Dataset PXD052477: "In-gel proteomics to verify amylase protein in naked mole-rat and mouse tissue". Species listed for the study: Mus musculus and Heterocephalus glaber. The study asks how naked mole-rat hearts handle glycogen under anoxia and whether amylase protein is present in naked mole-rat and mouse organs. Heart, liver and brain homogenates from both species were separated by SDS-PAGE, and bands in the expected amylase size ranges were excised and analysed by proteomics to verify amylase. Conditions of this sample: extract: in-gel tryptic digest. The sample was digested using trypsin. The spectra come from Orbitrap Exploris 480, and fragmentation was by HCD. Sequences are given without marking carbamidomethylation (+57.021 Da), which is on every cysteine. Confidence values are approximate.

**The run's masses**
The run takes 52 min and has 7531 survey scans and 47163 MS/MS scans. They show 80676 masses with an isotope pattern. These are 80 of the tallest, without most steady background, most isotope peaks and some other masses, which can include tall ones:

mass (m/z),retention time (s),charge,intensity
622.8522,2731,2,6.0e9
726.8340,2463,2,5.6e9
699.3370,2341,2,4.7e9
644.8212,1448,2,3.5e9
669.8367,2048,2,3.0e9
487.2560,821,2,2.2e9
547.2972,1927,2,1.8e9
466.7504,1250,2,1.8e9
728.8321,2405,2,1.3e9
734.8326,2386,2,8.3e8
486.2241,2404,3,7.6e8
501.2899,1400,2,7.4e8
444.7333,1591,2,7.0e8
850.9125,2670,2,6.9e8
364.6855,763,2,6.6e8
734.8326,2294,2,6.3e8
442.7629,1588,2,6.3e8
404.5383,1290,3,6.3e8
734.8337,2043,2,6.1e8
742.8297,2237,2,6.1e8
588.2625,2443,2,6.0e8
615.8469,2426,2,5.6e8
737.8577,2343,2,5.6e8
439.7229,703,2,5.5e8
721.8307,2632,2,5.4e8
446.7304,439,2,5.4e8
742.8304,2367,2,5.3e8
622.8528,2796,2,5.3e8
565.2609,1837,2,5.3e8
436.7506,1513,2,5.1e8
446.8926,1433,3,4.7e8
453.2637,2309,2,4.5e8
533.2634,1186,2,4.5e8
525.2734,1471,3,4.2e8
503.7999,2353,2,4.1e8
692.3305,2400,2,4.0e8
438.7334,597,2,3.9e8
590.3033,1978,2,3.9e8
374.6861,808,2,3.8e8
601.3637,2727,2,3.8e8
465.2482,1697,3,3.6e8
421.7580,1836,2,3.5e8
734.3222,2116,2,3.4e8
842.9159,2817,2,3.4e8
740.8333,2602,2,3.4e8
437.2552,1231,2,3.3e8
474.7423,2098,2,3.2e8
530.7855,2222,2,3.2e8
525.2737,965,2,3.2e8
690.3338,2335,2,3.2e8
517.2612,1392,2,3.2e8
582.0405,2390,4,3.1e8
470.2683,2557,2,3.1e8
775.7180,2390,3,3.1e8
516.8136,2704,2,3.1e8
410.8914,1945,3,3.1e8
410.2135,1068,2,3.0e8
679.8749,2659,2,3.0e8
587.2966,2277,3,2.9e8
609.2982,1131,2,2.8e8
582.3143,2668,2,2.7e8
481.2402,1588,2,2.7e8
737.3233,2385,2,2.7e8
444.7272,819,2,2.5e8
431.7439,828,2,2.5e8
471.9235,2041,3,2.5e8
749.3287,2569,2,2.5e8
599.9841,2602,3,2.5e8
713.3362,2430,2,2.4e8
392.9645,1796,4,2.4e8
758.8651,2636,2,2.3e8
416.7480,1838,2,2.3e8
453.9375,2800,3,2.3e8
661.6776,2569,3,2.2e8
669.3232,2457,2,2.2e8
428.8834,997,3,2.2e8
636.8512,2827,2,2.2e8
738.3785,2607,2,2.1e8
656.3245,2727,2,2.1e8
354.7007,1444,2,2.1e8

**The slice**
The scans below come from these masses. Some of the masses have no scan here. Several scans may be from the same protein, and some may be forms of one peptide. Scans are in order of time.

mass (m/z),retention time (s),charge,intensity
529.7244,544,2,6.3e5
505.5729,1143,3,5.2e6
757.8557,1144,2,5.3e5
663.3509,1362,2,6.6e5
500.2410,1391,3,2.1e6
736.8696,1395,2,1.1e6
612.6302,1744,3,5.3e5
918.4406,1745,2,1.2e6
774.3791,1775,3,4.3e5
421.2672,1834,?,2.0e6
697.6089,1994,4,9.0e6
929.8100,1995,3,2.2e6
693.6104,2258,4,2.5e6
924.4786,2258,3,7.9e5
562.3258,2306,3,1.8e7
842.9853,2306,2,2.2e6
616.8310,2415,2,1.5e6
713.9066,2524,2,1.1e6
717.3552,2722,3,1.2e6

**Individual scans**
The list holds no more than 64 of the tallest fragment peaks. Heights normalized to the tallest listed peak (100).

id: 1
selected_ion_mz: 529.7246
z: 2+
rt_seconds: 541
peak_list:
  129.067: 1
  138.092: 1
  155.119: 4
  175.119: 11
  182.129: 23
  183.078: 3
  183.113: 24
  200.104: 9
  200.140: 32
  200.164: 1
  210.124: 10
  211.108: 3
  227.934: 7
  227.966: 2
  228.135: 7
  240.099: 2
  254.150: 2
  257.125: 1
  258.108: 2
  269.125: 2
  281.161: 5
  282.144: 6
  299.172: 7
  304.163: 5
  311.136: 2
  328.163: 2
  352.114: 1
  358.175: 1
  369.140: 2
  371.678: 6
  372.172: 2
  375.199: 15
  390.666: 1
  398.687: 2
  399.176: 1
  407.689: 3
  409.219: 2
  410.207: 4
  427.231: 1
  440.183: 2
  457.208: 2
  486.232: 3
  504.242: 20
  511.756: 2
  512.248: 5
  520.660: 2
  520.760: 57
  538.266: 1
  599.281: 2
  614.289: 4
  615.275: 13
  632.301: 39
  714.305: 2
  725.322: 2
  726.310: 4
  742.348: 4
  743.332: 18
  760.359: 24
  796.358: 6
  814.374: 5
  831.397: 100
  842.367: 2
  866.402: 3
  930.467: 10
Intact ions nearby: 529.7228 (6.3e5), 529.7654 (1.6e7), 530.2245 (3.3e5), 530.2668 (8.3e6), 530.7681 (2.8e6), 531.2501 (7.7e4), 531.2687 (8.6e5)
Ions assigned: 175.12 -> y(1); 512.25 -> y(4); 599.28 -> y(5); 714.31 -> y(6); 842.37 -> y(7)
Rank 1: DTQDSSSYR
Assignment confidence: favoured
Protein: LIM and SH3 domain protein 1 (LASP1, A0A0P6J9C9, Heterocephalus glaber), if the peptide is right
Further peaks fit a co-eluting peptide: QVAQQEAER, charge 2, m/z 529.77; its peaks: 228.14 -> b(2); 299.17 -> b(3); 304.16 -> y(2); 375.20 -> y(3); 427.23 -> b(4); 504.24 -> y(4); 632.30 -> y(5); 760.36 -> y(6); 831.40 -> y(7); 930.47 -> y(8)

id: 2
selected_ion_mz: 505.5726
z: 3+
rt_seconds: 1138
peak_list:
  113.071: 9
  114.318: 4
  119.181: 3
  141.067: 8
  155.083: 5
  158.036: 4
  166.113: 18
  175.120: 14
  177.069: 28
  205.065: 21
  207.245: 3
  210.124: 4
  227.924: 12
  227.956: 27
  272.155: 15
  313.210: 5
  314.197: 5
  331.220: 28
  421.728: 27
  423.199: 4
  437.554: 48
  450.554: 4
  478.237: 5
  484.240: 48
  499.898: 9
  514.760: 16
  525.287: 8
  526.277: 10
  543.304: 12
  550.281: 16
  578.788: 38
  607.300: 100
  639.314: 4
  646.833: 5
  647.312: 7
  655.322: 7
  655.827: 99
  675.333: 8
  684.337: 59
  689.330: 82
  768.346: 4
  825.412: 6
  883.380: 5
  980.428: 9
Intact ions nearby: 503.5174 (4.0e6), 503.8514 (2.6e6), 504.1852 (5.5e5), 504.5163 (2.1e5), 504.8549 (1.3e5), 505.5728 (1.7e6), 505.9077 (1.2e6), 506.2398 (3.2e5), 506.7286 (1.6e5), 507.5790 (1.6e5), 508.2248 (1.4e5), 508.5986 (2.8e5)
Ions assigned: 141.07 -> b(2)-CH4SO; 155.08 -> int GP; 166.11 -> y(2)++; 175.12 -> y(1); 177.07 -> a(2); 205.07 -> b(2); 272.16 -> y(4)++; 313.21 -> y(2)-H2O; 314.20 -> y(2)-NH3; 331.22 -> y(2); 421.73 -> y(7)++; 423.20 -> b(6)-CH4SO; 437.55 -> y(13)+++; 484.24 -> prec-CH4SO+++; 499.90 -> prec-NH3+++; 514.76 -> y(9)++; 525.29 -> y(4)-H2O; 526.28 -> y(4)-NH3; 543.30 -> y(4); 550.28 -> y(10)++; 578.79 -> y(11)++; 607.30 -> y(12)++; 647.31 -> y(13)-NH3++; 655.32 -> y(5)-NH3; 655.83 -> y(13)++; 675.33 -> y(14)-H2O++; 684.34 -> y(14)++; 825.41 -> y(7)-NH3
Rank 1: M[+15.9949]GPGGAGEGLEPDRR
Assignment confidence: secure
Protein: LIM and SH3 domain protein 1 (LASP1, A0A0P6J9C9, Heterocephalus glaber)

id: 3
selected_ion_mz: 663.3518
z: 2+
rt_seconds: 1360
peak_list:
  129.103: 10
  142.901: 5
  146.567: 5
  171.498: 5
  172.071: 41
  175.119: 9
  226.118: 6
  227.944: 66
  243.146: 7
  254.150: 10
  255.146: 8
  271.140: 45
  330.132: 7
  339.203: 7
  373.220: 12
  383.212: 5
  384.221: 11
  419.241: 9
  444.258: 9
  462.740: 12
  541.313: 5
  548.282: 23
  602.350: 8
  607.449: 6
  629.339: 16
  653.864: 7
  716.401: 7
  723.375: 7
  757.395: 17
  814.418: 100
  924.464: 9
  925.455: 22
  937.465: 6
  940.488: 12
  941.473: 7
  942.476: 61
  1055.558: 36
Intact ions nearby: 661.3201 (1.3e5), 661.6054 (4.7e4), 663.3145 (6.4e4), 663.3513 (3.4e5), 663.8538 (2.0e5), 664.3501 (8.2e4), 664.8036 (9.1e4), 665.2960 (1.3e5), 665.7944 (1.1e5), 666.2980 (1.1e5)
Ions assigned: 172.07 -> b(2); 175.12 -> y(1); 243.15 -> a(3); 271.14 -> b(3); 373.22 -> y(3); 384.22 -> b(4); 444.26 -> y(4); 462.74 -> y(10)-H2O++; 629.34 -> y(6); 757.40 -> y(8); 814.42 -> y(9); 924.46 -> y(10)-H2O; 925.46 -> y(10)-NH3; 942.48 -> y(10); 1055.56 -> y(11)
Rank 1: GNVLQGGAGQAPTR
Assignment confidence: secure
Protein: Acetyl-CoA acetyltransferase, mitochondrial (ACAT1, A0A0P6JFX5, Heterocephalus glaber)

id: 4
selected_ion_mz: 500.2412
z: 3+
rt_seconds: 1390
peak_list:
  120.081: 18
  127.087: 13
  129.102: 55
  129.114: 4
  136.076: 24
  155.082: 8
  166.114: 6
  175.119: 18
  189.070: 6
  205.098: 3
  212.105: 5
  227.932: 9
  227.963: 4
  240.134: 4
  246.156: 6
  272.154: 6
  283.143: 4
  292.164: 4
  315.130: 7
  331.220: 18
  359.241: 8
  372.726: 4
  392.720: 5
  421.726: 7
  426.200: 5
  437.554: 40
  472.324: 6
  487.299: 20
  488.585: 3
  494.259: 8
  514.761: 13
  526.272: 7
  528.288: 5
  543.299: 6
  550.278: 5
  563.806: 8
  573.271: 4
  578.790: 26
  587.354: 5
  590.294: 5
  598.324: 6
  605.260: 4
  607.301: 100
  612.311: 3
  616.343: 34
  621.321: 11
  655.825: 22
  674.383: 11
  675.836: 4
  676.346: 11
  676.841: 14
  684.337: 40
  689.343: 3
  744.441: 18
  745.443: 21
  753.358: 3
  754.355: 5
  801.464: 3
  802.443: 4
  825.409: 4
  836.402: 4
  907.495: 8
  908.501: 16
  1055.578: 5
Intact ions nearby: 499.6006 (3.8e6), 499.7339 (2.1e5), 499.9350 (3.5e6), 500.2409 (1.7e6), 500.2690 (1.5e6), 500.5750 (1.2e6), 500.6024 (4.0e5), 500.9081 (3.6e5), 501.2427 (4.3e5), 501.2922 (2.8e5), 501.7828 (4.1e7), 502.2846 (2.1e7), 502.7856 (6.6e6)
Relative to scan 2, this peptide measures about 15.99 Da lighter. The peaks in common include scan 2's y(7)++, y(9)++, y(10)++, y(11)++, y(12)++, y(13)++, y(13)+++ and y(14)++. Moved by the same mass: that scan's b(2) to 189.07.
Ions assigned: 129.11 -> immonium R; 166.11 -> y(2)++; 175.12 -> y(1); 189.07 -> b(2); 212.11 -> int GPG; 272.15 -> y(4)++; 315.13 -> int GAGE; 331.22 -> y(2); 421.73 -> y(7)++; 437.55 -> y(13)+++; 514.76 -> y(9)++; 526.27 -> y(4)-NH3; 543.30 -> y(4); 550.28 -> y(10)++; 578.79 -> y(11)++; 607.30 -> y(12)++; 655.83 -> y(13)++; 684.34 -> y(14)++
Rank 1: MGPGGAGEGLEPDRR
Assignment confidence: secure
Protein: LIM and SH3 domain protein 1 (LASP1, A0A0P6J9C9, Heterocephalus glaber)
Further peaks fit a co-eluting peptide: KQDAFYKEQLAR, charge 3, m/z 499.60; its peaks: 246.16 -> y(2); 359.24 -> y(3); 487.30 -> y(4); 590.29 -> b(5); 616.34 -> y(5); 744.44 -> y(6); 753.36 -> b(6); 907.50 -> y(7)

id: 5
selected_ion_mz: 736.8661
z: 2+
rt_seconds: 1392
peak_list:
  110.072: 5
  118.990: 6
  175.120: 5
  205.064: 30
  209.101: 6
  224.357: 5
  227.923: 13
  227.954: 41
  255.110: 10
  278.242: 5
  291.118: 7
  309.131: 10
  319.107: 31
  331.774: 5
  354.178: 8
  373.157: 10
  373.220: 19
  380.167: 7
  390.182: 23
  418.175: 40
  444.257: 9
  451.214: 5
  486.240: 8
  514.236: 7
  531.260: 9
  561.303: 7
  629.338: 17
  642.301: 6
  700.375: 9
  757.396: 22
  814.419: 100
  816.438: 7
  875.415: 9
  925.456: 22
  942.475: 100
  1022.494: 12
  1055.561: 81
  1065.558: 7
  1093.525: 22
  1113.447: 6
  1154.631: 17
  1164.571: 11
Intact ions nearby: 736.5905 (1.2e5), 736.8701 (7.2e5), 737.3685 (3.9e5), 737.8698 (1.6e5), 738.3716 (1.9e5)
Relative to scan 3, the neutral mass is about 147.03 Da heavier. The peaks in common include scan 3's y(1), y(3), y(4), y(6), y(8), y(9), y(10) and y(11). Shifted by that mass: scan 3's b(2) to 319.11 (b(3) here), b(3) to 418.18 (b(4) here), b(4) to 531.26 (b(5) here).
Ions assigned: 175.12 -> y(1); 205.06 -> b(2); 255.11 -> b(3)-CH4SO; 319.11 -> b(3); 354.18 -> b(4)-CH4SO; 373.22 -> y(3); 390.18 -> a(4); 418.18 -> b(4); 444.26 -> y(4); 514.24 -> b(5)-NH3; 531.26 -> b(5); 629.34 -> y(6); 700.38 -> y(7); 757.40 -> y(8); 814.42 -> y(9); 925.46 -> y(10)-NH3; 942.48 -> y(10); 1055.56 -> y(11); 1154.63 -> y(12)
Rank 1: M[+15.9949]GNVLQGGAGQAPTR
Assignment confidence: secure
Protein: Acetyl-CoA acetyltransferase, mitochondrial (ACAT1, A0A0P6JFX5, Heterocephalus glaber)

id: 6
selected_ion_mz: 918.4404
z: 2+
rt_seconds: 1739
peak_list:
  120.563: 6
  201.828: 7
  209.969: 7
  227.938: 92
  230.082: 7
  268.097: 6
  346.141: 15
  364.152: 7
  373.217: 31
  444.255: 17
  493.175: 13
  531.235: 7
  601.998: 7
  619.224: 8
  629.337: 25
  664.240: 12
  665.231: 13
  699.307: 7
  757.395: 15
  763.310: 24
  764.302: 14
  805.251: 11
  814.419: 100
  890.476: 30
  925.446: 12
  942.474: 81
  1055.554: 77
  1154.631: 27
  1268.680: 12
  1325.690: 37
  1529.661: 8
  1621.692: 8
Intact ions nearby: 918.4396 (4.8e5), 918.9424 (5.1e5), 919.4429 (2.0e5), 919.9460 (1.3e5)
Compared with scan 5, this peptide measures about 363.15 Da heavier. Recurring here: that scan's y(3), y(4), y(6), y(8), y(9), y(10), y(11) and y(12).
Ions assigned: 346.14 -> b(3)-H2O; 364.15 -> b(3); 373.22 -> y(3); 444.26 -> y(4); 493.18 -> b(4)-H2O; 629.34 -> y(6); 664.24 -> b(6)-H2O; 665.23 -> b(6)-NH3; 757.40 -> y(8); 763.31 -> b(7)-H2O; 764.30 -> b(7)-NH3; 814.42 -> y(9); 925.45 -> y(10)-NH3; 942.47 -> y(10); 1055.55 -> y(11); 1154.63 -> y(12); 1268.68 -> y(13); 1325.69 -> y(14)
Rank 1: EAYM[+15.9949]GNVLQGGAGQAPTR
Assignment confidence: secure
Protein: Acetyl-CoA acetyltransferase, mitochondrial (ACAT1, A0A0P6JFX5, Heterocephalus glaber)

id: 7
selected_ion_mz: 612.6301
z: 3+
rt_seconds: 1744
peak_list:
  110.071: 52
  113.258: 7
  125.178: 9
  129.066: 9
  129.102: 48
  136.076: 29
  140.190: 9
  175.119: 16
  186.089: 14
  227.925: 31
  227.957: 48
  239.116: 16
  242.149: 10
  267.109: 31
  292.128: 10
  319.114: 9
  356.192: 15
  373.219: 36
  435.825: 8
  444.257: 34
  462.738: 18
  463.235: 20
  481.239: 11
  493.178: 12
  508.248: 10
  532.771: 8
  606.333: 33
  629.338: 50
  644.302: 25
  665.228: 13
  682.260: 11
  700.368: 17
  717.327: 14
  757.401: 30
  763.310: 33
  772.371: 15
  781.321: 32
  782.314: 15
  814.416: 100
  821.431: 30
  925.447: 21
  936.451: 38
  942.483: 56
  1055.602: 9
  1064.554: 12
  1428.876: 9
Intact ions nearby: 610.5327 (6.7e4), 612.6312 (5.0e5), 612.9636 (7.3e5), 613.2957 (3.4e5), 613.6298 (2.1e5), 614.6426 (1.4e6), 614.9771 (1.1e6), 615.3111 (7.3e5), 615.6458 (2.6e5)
Same neutral mass as scan 6, at another charge and at about the same time. Shared peaks include that scan's y(3), y(4), y(6), y(8), y(9) and y(10).
Ions assigned: 129.07 -> int GA; 136.08 -> immonium Y; 175.12 -> y(1); 186.09 -> int QG; 242.15 -> int LQ; 356.19 -> y(3)-NH3; 373.22 -> y(3); 444.26 -> y(4); 462.74 -> y(10)-H2O++; 463.24 -> y(10)-NH3++; 493.18 -> b(4)-H2O; 629.34 -> y(6); 665.23 -> b(6)-NH3; 682.26 -> b(6); 700.37 -> y(7); 757.40 -> y(8); 763.31 -> b(7)-H2O; 781.32 -> b(7); 814.42 -> y(9); 925.45 -> y(10)-NH3; 942.48 -> y(10)
Rank 1: EAYM[+15.9949]GNVLQGGAGQAPTR
Assignment confidence: secure
Protein: Acetyl-CoA acetyltransferase, mitochondrial (ACAT1, A0A0P6JFX5, Heterocephalus glaber)

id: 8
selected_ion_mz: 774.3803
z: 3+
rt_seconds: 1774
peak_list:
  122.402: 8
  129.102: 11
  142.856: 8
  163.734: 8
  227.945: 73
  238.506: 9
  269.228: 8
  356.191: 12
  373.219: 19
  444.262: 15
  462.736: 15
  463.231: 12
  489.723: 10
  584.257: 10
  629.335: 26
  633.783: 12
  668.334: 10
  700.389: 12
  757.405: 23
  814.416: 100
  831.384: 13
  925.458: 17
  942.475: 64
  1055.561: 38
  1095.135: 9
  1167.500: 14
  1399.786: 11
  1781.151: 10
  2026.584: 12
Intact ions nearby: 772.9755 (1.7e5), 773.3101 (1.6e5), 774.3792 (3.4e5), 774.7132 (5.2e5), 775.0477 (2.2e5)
Against scan 7, this peptide measures about 485.25 Da heavier. Recurring here: scan 7's y(3), y(4), y(6), y(8), y(9) and y(10). Shifted by that mass: that scan's b(6) to 1167.50 (b(10) here).
Ions assigned: 356.19 -> y(3)-NH3; 373.22 -> y(3); 444.26 -> y(4); 462.74 -> y(10)-H2O++; 463.23 -> y(10)-NH3++; 489.72 -> b(8)-H2O++; 584.26 -> b(10)++; 629.34 -> y(6); 633.78 -> b(11)++; 668.33 -> b(6)-H2O; 757.41 -> y(8); 814.42 -> y(9); 831.38 -> b(7)-H2O; 925.46 -> y(10)-NH3; 942.48 -> y(10); 1055.56 -> y(11); 1167.50 -> b(10)
Rank 1: EEVKEAYM[+15.9949]GNVLQGGAGQAPTR
Assignment confidence: probable
Protein: Acetyl-CoA acetyltransferase, mitochondrial (ACAT1, A0A0P6JFX5, Heterocephalus glaber)

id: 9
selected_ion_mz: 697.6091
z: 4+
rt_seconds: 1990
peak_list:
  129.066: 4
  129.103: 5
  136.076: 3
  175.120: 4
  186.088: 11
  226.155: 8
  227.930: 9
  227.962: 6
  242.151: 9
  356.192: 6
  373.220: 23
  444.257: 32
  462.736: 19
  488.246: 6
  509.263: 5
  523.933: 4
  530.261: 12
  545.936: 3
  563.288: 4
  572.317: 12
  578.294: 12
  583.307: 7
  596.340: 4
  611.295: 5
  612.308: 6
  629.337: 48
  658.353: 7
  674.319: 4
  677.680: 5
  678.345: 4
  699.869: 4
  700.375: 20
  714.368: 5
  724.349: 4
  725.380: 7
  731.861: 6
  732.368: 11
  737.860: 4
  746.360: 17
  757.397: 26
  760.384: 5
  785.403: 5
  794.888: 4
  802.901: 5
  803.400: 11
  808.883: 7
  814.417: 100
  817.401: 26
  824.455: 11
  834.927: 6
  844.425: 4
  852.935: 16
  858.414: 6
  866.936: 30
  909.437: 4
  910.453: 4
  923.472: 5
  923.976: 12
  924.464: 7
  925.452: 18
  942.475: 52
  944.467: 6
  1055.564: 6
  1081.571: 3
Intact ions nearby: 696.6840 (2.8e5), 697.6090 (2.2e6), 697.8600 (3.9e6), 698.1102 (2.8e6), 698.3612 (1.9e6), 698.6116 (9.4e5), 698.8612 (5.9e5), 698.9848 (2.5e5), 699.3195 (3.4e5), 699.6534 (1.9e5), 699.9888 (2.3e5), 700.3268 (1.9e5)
Compared with scan 8, the neutral mass is about 466.29 Da heavier. Recurring here: that scan's y(3), y(4), y(6), y(8), y(9), y(10) and y(11). Shifted by that mass, divided by the ion's charge: scan 8's b(10)++ to 817.40 (b(15)++ here), b(11)++ to 866.94 (b(16)++ here).
Ions assigned: 129.07 -> b(2); 136.08 -> immonium Y; 175.12 -> y(1); 186.09 -> int QG; 226.16 -> int PK; 242.15 -> b(3); 356.19 -> y(3)-NH3; 373.22 -> y(3); 444.26 -> y(4); 462.74 -> y(10)-H2O++; 488.25 -> b(13)+++; 572.32 -> y(5); 578.29 -> b(16)+++; 583.31 -> int PKEEV; 596.34 -> b(6); 612.31 -> y(6)-NH3; 629.34 -> y(6); 658.35 -> b(12)++; 677.68 -> b(19)+++; 700.38 -> y(7); 725.38 -> b(7); 731.86 -> b(13)++; 732.37 -> b(13)++ M+1; 757.40 -> y(8); 760.38 -> b(14)++; 808.88 -> b(15)-NH3++; 814.42 -> y(9); 817.40 -> b(15)++; 824.46 -> b(8); 858.41 -> b(16)-NH3++; 866.94 -> b(16)++; 909.44 -> y(18)-H2O++; 923.47 -> b(17)++; 924.46 -> y(10)-H2O; 925.45 -> y(10)-NH3; 942.48 -> y(10); 1055.56 -> y(11)
Rank 1: AGIPKEEVKEAYM[+15.9949]GNVLQGGAGQAPTR
Assignment confidence: secure
Protein: Acetyl-CoA acetyltransferase, mitochondrial (ACAT1, A0A0P6JFX5, Heterocephalus glaber)

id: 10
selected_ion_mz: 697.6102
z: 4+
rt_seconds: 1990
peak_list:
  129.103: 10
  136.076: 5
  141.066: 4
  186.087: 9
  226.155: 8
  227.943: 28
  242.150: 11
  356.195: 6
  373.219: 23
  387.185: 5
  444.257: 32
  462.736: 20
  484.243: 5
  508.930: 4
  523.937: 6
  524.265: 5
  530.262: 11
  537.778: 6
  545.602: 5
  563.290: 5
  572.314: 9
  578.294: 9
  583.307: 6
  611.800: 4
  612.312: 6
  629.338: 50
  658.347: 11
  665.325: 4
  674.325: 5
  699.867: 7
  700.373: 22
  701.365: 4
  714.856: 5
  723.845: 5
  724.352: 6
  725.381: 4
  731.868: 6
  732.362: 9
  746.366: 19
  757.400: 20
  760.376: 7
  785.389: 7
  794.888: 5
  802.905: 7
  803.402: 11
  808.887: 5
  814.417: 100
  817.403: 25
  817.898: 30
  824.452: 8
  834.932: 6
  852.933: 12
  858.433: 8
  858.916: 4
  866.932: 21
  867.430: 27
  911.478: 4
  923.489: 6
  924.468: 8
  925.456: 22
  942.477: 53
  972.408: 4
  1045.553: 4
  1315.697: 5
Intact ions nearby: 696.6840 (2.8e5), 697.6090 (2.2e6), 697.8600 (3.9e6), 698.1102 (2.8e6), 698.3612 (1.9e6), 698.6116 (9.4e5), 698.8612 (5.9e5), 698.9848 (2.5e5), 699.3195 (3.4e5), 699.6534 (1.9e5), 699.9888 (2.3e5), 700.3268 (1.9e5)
Same precursor as scan 9 and at about the same time. Shared peaks include scan 9's y(3), y(4), y(5), y(6), y(7), y(8), y(9) and y(10).
Ions assigned: 136.08 -> immonium Y; 186.09 -> int QG; 226.16 -> int PK; 242.15 -> b(3); 356.20 -> y(3)-NH3; 373.22 -> y(3); 387.19 -> int KEE; 444.26 -> y(4); 462.74 -> y(10)-H2O++; 484.24 -> int PKEE; 572.31 -> y(5); 578.29 -> b(16)+++; 583.31 -> int PKEEV; 612.31 -> y(6)-NH3; 629.34 -> y(6); 658.35 -> b(12)++; 700.37 -> y(7); 725.38 -> b(7); 731.87 -> b(13)++; 757.40 -> y(8); 760.38 -> b(14)++; 808.89 -> b(15)-NH3++; 814.42 -> y(9); 817.40 -> b(15)++; 817.90 -> b(15)++ M+1; 824.45 -> b(8); 866.93 -> b(16)++; 867.43 -> b(16)++ M+1; 924.47 -> y(10)-H2O; 925.46 -> y(10)-NH3; 942.48 -> y(10); 1315.70 -> b(12)
Rank 1: AGIPKEEVKEAYM[+15.9949]GNVLQGGAGQAPTR
Assignment confidence: secure
Protein: Acetyl-CoA acetyltransferase, mitochondrial (ACAT1, A0A0P6JFX5, Heterocephalus glaber)

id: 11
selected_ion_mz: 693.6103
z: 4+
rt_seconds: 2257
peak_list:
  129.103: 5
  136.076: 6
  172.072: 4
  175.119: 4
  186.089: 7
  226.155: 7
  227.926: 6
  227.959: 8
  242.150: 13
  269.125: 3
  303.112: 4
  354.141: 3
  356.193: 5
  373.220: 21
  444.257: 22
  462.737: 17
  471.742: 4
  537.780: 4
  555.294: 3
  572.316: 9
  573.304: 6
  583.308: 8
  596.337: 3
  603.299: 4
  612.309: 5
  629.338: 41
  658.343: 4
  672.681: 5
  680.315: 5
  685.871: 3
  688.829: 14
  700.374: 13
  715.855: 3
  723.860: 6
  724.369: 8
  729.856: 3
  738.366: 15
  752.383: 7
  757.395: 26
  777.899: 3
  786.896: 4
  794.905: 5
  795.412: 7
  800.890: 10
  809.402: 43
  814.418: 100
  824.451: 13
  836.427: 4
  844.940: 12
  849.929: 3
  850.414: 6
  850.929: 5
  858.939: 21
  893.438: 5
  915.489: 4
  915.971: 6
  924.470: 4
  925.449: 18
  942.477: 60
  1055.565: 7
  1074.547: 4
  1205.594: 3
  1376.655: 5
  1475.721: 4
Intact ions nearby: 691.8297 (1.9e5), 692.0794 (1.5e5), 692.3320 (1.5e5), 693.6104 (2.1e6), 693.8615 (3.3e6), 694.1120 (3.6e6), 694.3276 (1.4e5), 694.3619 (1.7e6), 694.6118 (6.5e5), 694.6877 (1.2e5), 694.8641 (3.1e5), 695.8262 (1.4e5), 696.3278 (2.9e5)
Against scan 9, the neutral mass is about 16.00 Da lighter. The peaks in common include scan 9's y(4), y(5), y(6), y(7), y(8), y(9), y(10) and y(11). Shifted by that mass, divided by the ion's charge: scan 9's b(14)++ to 752.38, b(15)++ to 809.40, b(16)++ to 858.94.
Ions assigned: 136.08 -> immonium Y; 172.07 -> int GN; 175.12 -> y(1); 186.09 -> int QG; 226.16 -> int PK; 242.15 -> b(3); 303.11 -> int MGN; 356.19 -> y(3)-NH3; 373.22 -> y(3); 444.26 -> y(4); 462.74 -> y(10)-H2O++; 471.74 -> y(10)++; 555.29 -> y(5)-NH3; 572.32 -> y(5); 583.31 -> int PKEEV; 596.34 -> b(6); 612.31 -> y(6)-NH3; 629.34 -> y(6); 658.34 -> b(12)++; 700.37 -> y(7); 752.38 -> b(14)++; 757.40 -> y(8); 800.89 -> b(15)-NH3++; 809.40 -> b(15)++; 814.42 -> y(9); 824.45 -> b(8); 849.93 -> b(16)-H2O++; 850.41 -> b(16)-NH3++; 858.94 -> b(16)++; 924.47 -> y(10)-H2O; 925.45 -> y(10)-NH3; 942.48 -> y(10); 1055.57 -> y(11)
Rank 1: AGIPKEEVKEAYMGNVLQGGAGQAPTR
Assignment confidence: secure
Protein: Acetyl-CoA acetyltransferase, mitochondrial (ACAT1, A0A0P6JFX5, Heterocephalus glaber)

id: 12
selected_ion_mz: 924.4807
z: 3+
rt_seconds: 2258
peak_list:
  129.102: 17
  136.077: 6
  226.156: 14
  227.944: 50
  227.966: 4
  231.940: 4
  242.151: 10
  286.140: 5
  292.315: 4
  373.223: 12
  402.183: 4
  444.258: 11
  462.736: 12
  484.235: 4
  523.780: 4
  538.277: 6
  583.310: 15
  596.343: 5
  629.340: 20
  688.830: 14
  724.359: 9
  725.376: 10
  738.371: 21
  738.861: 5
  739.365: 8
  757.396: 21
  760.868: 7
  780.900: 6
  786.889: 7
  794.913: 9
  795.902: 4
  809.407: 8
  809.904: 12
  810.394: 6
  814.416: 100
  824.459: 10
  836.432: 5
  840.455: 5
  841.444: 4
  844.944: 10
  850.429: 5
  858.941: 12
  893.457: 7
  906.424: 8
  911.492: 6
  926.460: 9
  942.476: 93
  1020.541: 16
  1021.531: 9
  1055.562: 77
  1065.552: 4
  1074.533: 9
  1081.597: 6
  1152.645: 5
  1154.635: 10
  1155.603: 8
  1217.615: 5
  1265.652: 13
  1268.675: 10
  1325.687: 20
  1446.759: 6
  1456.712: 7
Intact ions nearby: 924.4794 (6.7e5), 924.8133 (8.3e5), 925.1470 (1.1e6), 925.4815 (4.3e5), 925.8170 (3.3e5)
The same neutral mass as scan 11, in a different charge state and at about the same time. Recurring here: that scan's b(16)++, y(3), y(4), y(6), y(8), y(9), y(10) and y(11).
Ions assigned: 136.08 -> immonium Y; 226.16 -> int PK; 242.15 -> b(3); 373.22 -> y(3); 402.18 -> int MGNV; 444.26 -> y(4); 462.74 -> y(10)-H2O++; 583.31 -> int PKEEV; 596.34 -> b(6); 629.34 -> y(6); 725.38 -> b(7); 757.40 -> y(8); 809.41 -> b(15)++; 809.90 -> b(15)++ M+1; 810.39 -> y(16)++; 814.42 -> y(9); 824.46 -> b(8); 850.43 -> b(16)-NH3++; 858.94 -> b(16)++; 942.48 -> y(10); 1055.56 -> y(11); 1081.60 -> b(10); 1152.65 -> b(11); 1154.64 -> y(12); 1155.60 -> b(23)-H2O++; 1265.65 -> y(24)++; 1268.68 -> y(13); 1325.69 -> y(14); 1456.71 -> y(15)
Rank 1: AGIPKEEVKEAYMGNVLQGGAGQAPTR
Assignment confidence: secure
Protein: Acetyl-CoA acetyltransferase, mitochondrial (ACAT1, A0A0P6JFX5, Heterocephalus glaber)

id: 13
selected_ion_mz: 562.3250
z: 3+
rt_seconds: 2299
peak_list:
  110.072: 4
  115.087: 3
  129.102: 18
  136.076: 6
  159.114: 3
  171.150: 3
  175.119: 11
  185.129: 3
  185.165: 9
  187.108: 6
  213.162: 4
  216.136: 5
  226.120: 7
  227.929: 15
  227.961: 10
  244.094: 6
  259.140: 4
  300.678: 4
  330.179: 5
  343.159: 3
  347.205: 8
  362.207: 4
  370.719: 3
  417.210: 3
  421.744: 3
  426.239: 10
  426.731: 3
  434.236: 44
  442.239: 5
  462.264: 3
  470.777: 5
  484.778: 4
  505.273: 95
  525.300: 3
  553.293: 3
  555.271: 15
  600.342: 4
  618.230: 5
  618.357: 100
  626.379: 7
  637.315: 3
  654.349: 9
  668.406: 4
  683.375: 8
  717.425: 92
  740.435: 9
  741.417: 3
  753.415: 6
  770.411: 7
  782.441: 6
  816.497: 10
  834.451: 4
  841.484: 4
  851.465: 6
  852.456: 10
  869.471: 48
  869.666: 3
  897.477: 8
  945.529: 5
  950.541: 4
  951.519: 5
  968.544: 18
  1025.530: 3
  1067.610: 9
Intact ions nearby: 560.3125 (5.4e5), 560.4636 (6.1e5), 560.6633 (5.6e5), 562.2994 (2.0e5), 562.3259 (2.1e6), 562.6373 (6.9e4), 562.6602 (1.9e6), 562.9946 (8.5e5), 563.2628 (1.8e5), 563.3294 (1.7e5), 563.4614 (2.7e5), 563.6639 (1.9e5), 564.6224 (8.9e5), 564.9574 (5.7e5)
Ions assigned: 159.11 -> a(2); 175.12 -> y(1); 185.13 -> int IA; 185.17 -> int VI-CO; 187.11 -> b(2); 213.16 -> int VI; 216.14 -> int SK; 244.09 -> int NE; 259.14 -> y(2)-NH3; 300.68 -> y(6)-H2O++; 330.18 -> y(3)-NH3; 343.16 -> int NEV; 347.21 -> y(3); 362.21 -> b(7)-NH3++; 370.72 -> b(7)++; 417.21 -> y(4)-NH3; 426.24 -> b(8)-H2O++; 426.73 -> b(8)-NH3++; 434.24 -> y(4); 484.78 -> b(9)++; 505.27 -> y(5); 525.30 -> b(10)-H2O++; 600.34 -> y(6)-H2O; 618.36 -> y(6); 626.38 -> b(6); 654.35 -> int PTLNEV; 717.43 -> y(7); 740.44 -> b(7); 741.42 -> y(14)-NH3++; 816.50 -> y(8); 841.48 -> a(8); 851.47 -> b(8)-H2O; 852.46 -> b(8)-NH3; 869.47 -> b(8); 945.53 -> y(9); 950.54 -> b(9)-H2O; 951.52 -> b(9)-NH3; 968.54 -> b(9); 1067.61 -> b(10)
Rank 1: VSKPTLNEVVIASATR
Assignment confidence: secure
Protein: Acetyl-CoA acetyltransferase, mitochondrial (ACAT1, A0A0P6JFX5, Heterocephalus glaber)

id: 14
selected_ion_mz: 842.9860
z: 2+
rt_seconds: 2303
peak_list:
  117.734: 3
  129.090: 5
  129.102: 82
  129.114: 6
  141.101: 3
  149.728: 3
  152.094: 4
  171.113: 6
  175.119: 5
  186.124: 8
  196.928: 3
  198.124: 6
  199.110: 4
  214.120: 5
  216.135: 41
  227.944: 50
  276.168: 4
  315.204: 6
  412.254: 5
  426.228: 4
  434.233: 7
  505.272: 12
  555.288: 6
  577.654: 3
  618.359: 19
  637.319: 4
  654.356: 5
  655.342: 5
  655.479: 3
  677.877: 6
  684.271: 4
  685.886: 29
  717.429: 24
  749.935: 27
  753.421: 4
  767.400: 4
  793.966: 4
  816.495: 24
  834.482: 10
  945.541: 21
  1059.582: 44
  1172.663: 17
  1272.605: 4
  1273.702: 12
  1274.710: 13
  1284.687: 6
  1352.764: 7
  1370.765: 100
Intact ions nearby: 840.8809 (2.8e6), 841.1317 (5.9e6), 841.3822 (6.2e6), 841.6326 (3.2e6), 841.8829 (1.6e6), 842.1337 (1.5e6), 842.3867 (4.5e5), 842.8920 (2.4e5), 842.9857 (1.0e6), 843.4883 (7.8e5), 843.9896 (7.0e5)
Same neutral mass as scan 13, at another charge and at about the same time. Recurring here: scan 13's y(1), y(4), y(5), y(6), y(7), y(8) and y(9).
Ions assigned: 129.11 -> immonium R; 171.11 -> int PT-CO; 175.12 -> y(1); 198.12 -> int SK-H2O; 199.11 -> int PT; 216.14 -> int SK; 276.17 -> y(2); 315.20 -> b(3); 412.25 -> b(4); 434.23 -> y(4); 505.27 -> y(5); 618.36 -> y(6); 685.89 -> y(13)++; 717.43 -> y(7); 749.94 -> y(14)++; 816.50 -> y(8); 834.48 -> prec-NH3++; 945.54 -> y(9); 1059.58 -> y(10); 1172.66 -> y(11); 1273.70 -> y(12); 1274.71 -> y(12) M+1; 1352.76 -> y(13)-H2O; 1370.77 -> y(13)
Rank 1: VSKPTLNEVVIASATR
Assignment confidence: secure
Protein: Acetyl-CoA acetyltransferase, mitochondrial (ACAT1, A0A0P6JFX5, Heterocephalus glaber)

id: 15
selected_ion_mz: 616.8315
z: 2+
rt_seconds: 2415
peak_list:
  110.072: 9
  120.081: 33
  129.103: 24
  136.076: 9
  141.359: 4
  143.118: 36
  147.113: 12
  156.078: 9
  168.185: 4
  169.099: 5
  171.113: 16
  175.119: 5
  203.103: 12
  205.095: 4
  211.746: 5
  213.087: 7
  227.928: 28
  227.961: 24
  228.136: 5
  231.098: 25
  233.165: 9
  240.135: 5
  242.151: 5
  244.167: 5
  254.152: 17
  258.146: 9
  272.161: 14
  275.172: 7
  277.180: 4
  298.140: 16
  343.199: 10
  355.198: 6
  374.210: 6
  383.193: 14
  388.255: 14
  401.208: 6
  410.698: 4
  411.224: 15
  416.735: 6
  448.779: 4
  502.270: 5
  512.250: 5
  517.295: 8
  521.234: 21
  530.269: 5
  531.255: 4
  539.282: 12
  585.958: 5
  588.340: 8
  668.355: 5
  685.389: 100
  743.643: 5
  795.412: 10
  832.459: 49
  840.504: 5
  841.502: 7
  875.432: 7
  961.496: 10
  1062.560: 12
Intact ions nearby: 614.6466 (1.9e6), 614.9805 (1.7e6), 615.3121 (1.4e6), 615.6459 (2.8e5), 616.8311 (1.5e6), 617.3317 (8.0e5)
Ions assigned: 120.08 -> immonium F; 129.10 -> y(1)-H2O; 143.12 -> a(2); 147.11 -> y(1); 169.10 -> int PA; 171.11 -> b(2); 203.10 -> int TE-CO; 213.09 -> int TE-H2O; 231.10 -> int TE; 242.15 -> int LQ; 244.17 -> a(3); 254.15 -> b(3)-H2O; 258.15 -> y(2)-NH3; 272.16 -> b(3); 275.17 -> y(2); 298.14 -> int PAE; 343.20 -> y(6)++; 383.19 -> b(4)-H2O; 388.26 -> y(3); 401.21 -> b(4); 411.22 -> int PAEL; 416.74 -> y(7)++; 517.30 -> y(4); 530.27 -> b(5)-H2O; 539.28 -> int PAELQ; 588.34 -> y(5); 668.36 -> y(6)-NH3; 685.39 -> y(6); 832.46 -> y(7); 961.50 -> y(8); 1062.56 -> y(9)
Rank 1: GLTEFPAELQK
Assignment confidence: secure
Protein: Leucine-rich repeat-containing protein 57 (Lrrc57, G5BM32, Heterocephalus glaber)

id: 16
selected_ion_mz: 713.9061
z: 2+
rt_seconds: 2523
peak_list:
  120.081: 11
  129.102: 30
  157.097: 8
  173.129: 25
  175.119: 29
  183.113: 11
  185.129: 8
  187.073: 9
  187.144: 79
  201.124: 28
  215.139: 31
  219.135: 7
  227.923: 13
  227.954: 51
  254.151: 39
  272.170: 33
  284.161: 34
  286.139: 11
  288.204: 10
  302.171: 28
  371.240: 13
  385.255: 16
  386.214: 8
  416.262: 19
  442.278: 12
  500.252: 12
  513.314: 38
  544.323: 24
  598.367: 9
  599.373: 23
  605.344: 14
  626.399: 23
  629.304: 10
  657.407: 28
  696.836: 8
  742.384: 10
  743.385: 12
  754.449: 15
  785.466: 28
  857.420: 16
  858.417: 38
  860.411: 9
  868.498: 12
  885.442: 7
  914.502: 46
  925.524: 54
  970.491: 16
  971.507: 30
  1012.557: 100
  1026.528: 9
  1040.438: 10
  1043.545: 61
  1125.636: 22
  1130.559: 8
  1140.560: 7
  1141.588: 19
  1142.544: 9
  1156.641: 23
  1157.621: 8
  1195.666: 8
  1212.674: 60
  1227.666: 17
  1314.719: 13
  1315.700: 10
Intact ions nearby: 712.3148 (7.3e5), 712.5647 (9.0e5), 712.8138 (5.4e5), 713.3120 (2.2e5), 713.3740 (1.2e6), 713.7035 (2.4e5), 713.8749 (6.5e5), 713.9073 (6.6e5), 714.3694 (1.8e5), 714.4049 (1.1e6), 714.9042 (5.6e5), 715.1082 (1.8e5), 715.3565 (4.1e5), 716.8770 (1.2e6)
Ions assigned: 173.13 -> int LS-CO; 175.12 -> y(1); 183.11 -> int LS-H2O; 185.13 -> int AL; 187.14 -> a(2); 201.12 -> int LS; 215.14 -> b(2); 272.17 -> y(2); 284.16 -> b(3)-H2O; 302.17 -> b(3); 385.26 -> y(3); 513.31 -> y(5); 626.40 -> y(6); 754.45 -> y(7); 868.50 -> y(8); 914.50 -> b(9); 925.52 -> y(9); 971.51 -> b(10); 1012.56 -> y(10); 1125.64 -> y(11); 1212.67 -> y(12)
Rank 1: TLSLSGNQLGALPR
Assignment confidence: secure
Protein: Leucine-rich repeat-containing protein 57 (Lrrc57, G5BM32, Heterocephalus glaber)
Further peaks fit a co-eluting peptide: GVEGLIDIENPNR, charge 2, m/z 713.37; its peaks: 157.10 -> b(2); 286.14 -> b(3); 386.21 -> y(3); 629.30 -> y(5); 742.38 -> y(6); 970.49 -> y(8)

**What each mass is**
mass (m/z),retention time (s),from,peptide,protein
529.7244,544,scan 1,DTQDSSSYR (uncertain),"LASP1, if the peptide is right"
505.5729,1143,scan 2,M[+15.9949]GPGGAGEGLEPDRR,LASP1
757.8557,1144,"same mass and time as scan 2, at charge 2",M[+15.9949]GPGGAGEGLEPDRR,LASP1
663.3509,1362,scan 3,GNVLQGGAGQAPTR,ACAT1
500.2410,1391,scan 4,MGPGGAGEGLEPDRR,LASP1
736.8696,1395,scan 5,M[+15.9949]GNVLQGGAGQAPTR,ACAT1
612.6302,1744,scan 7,EAYM[+15.9949]GNVLQGGAGQAPTR,ACAT1
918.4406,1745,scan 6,EAYM[+15.9949]GNVLQGGAGQAPTR,ACAT1
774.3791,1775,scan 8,EEVKEAYM[+15.9949]GNVLQGGAGQAPTR,ACAT1
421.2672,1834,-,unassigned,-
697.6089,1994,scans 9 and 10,AGIPKEEVKEAYM[+15.9949]GNVLQGGAGQAPTR,ACAT1
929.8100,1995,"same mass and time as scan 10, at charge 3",AGIPKEEVKEAYM[+15.9949]GNVLQGGAGQAPTR,ACAT1
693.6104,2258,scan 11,AGIPKEEVKEAYMGNVLQGGAGQAPTR,ACAT1
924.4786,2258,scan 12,AGIPKEEVKEAYMGNVLQGGAGQAPTR,ACAT1
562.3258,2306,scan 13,VSKPTLNEVVIASATR,ACAT1
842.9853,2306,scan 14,VSKPTLNEVVIASATR,ACAT1
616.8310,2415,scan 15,GLTEFPAELQK,Lrrc57
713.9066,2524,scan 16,TLSLSGNQLGALPR,Lrrc57
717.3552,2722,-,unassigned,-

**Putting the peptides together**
- Scans 3, 5, 6, 7, 8, 9, 10, 11, 12, 13 and 14: 6 peptides of Acetyl-CoA acetyltransferase, mitochondrial (ACAT1, A0A0P6JFX5, Heterocephalus glaber). These scans cover residues 34-49 and 79-105 of its 427 residues.
- Scans 15 and 16: 2 peptides of Leucine-rich repeat-containing protein 57 (Lrrc57, G5BM32, Heterocephalus glaber). These scans cover residues 25-35 and 112-125 of its 239 residues.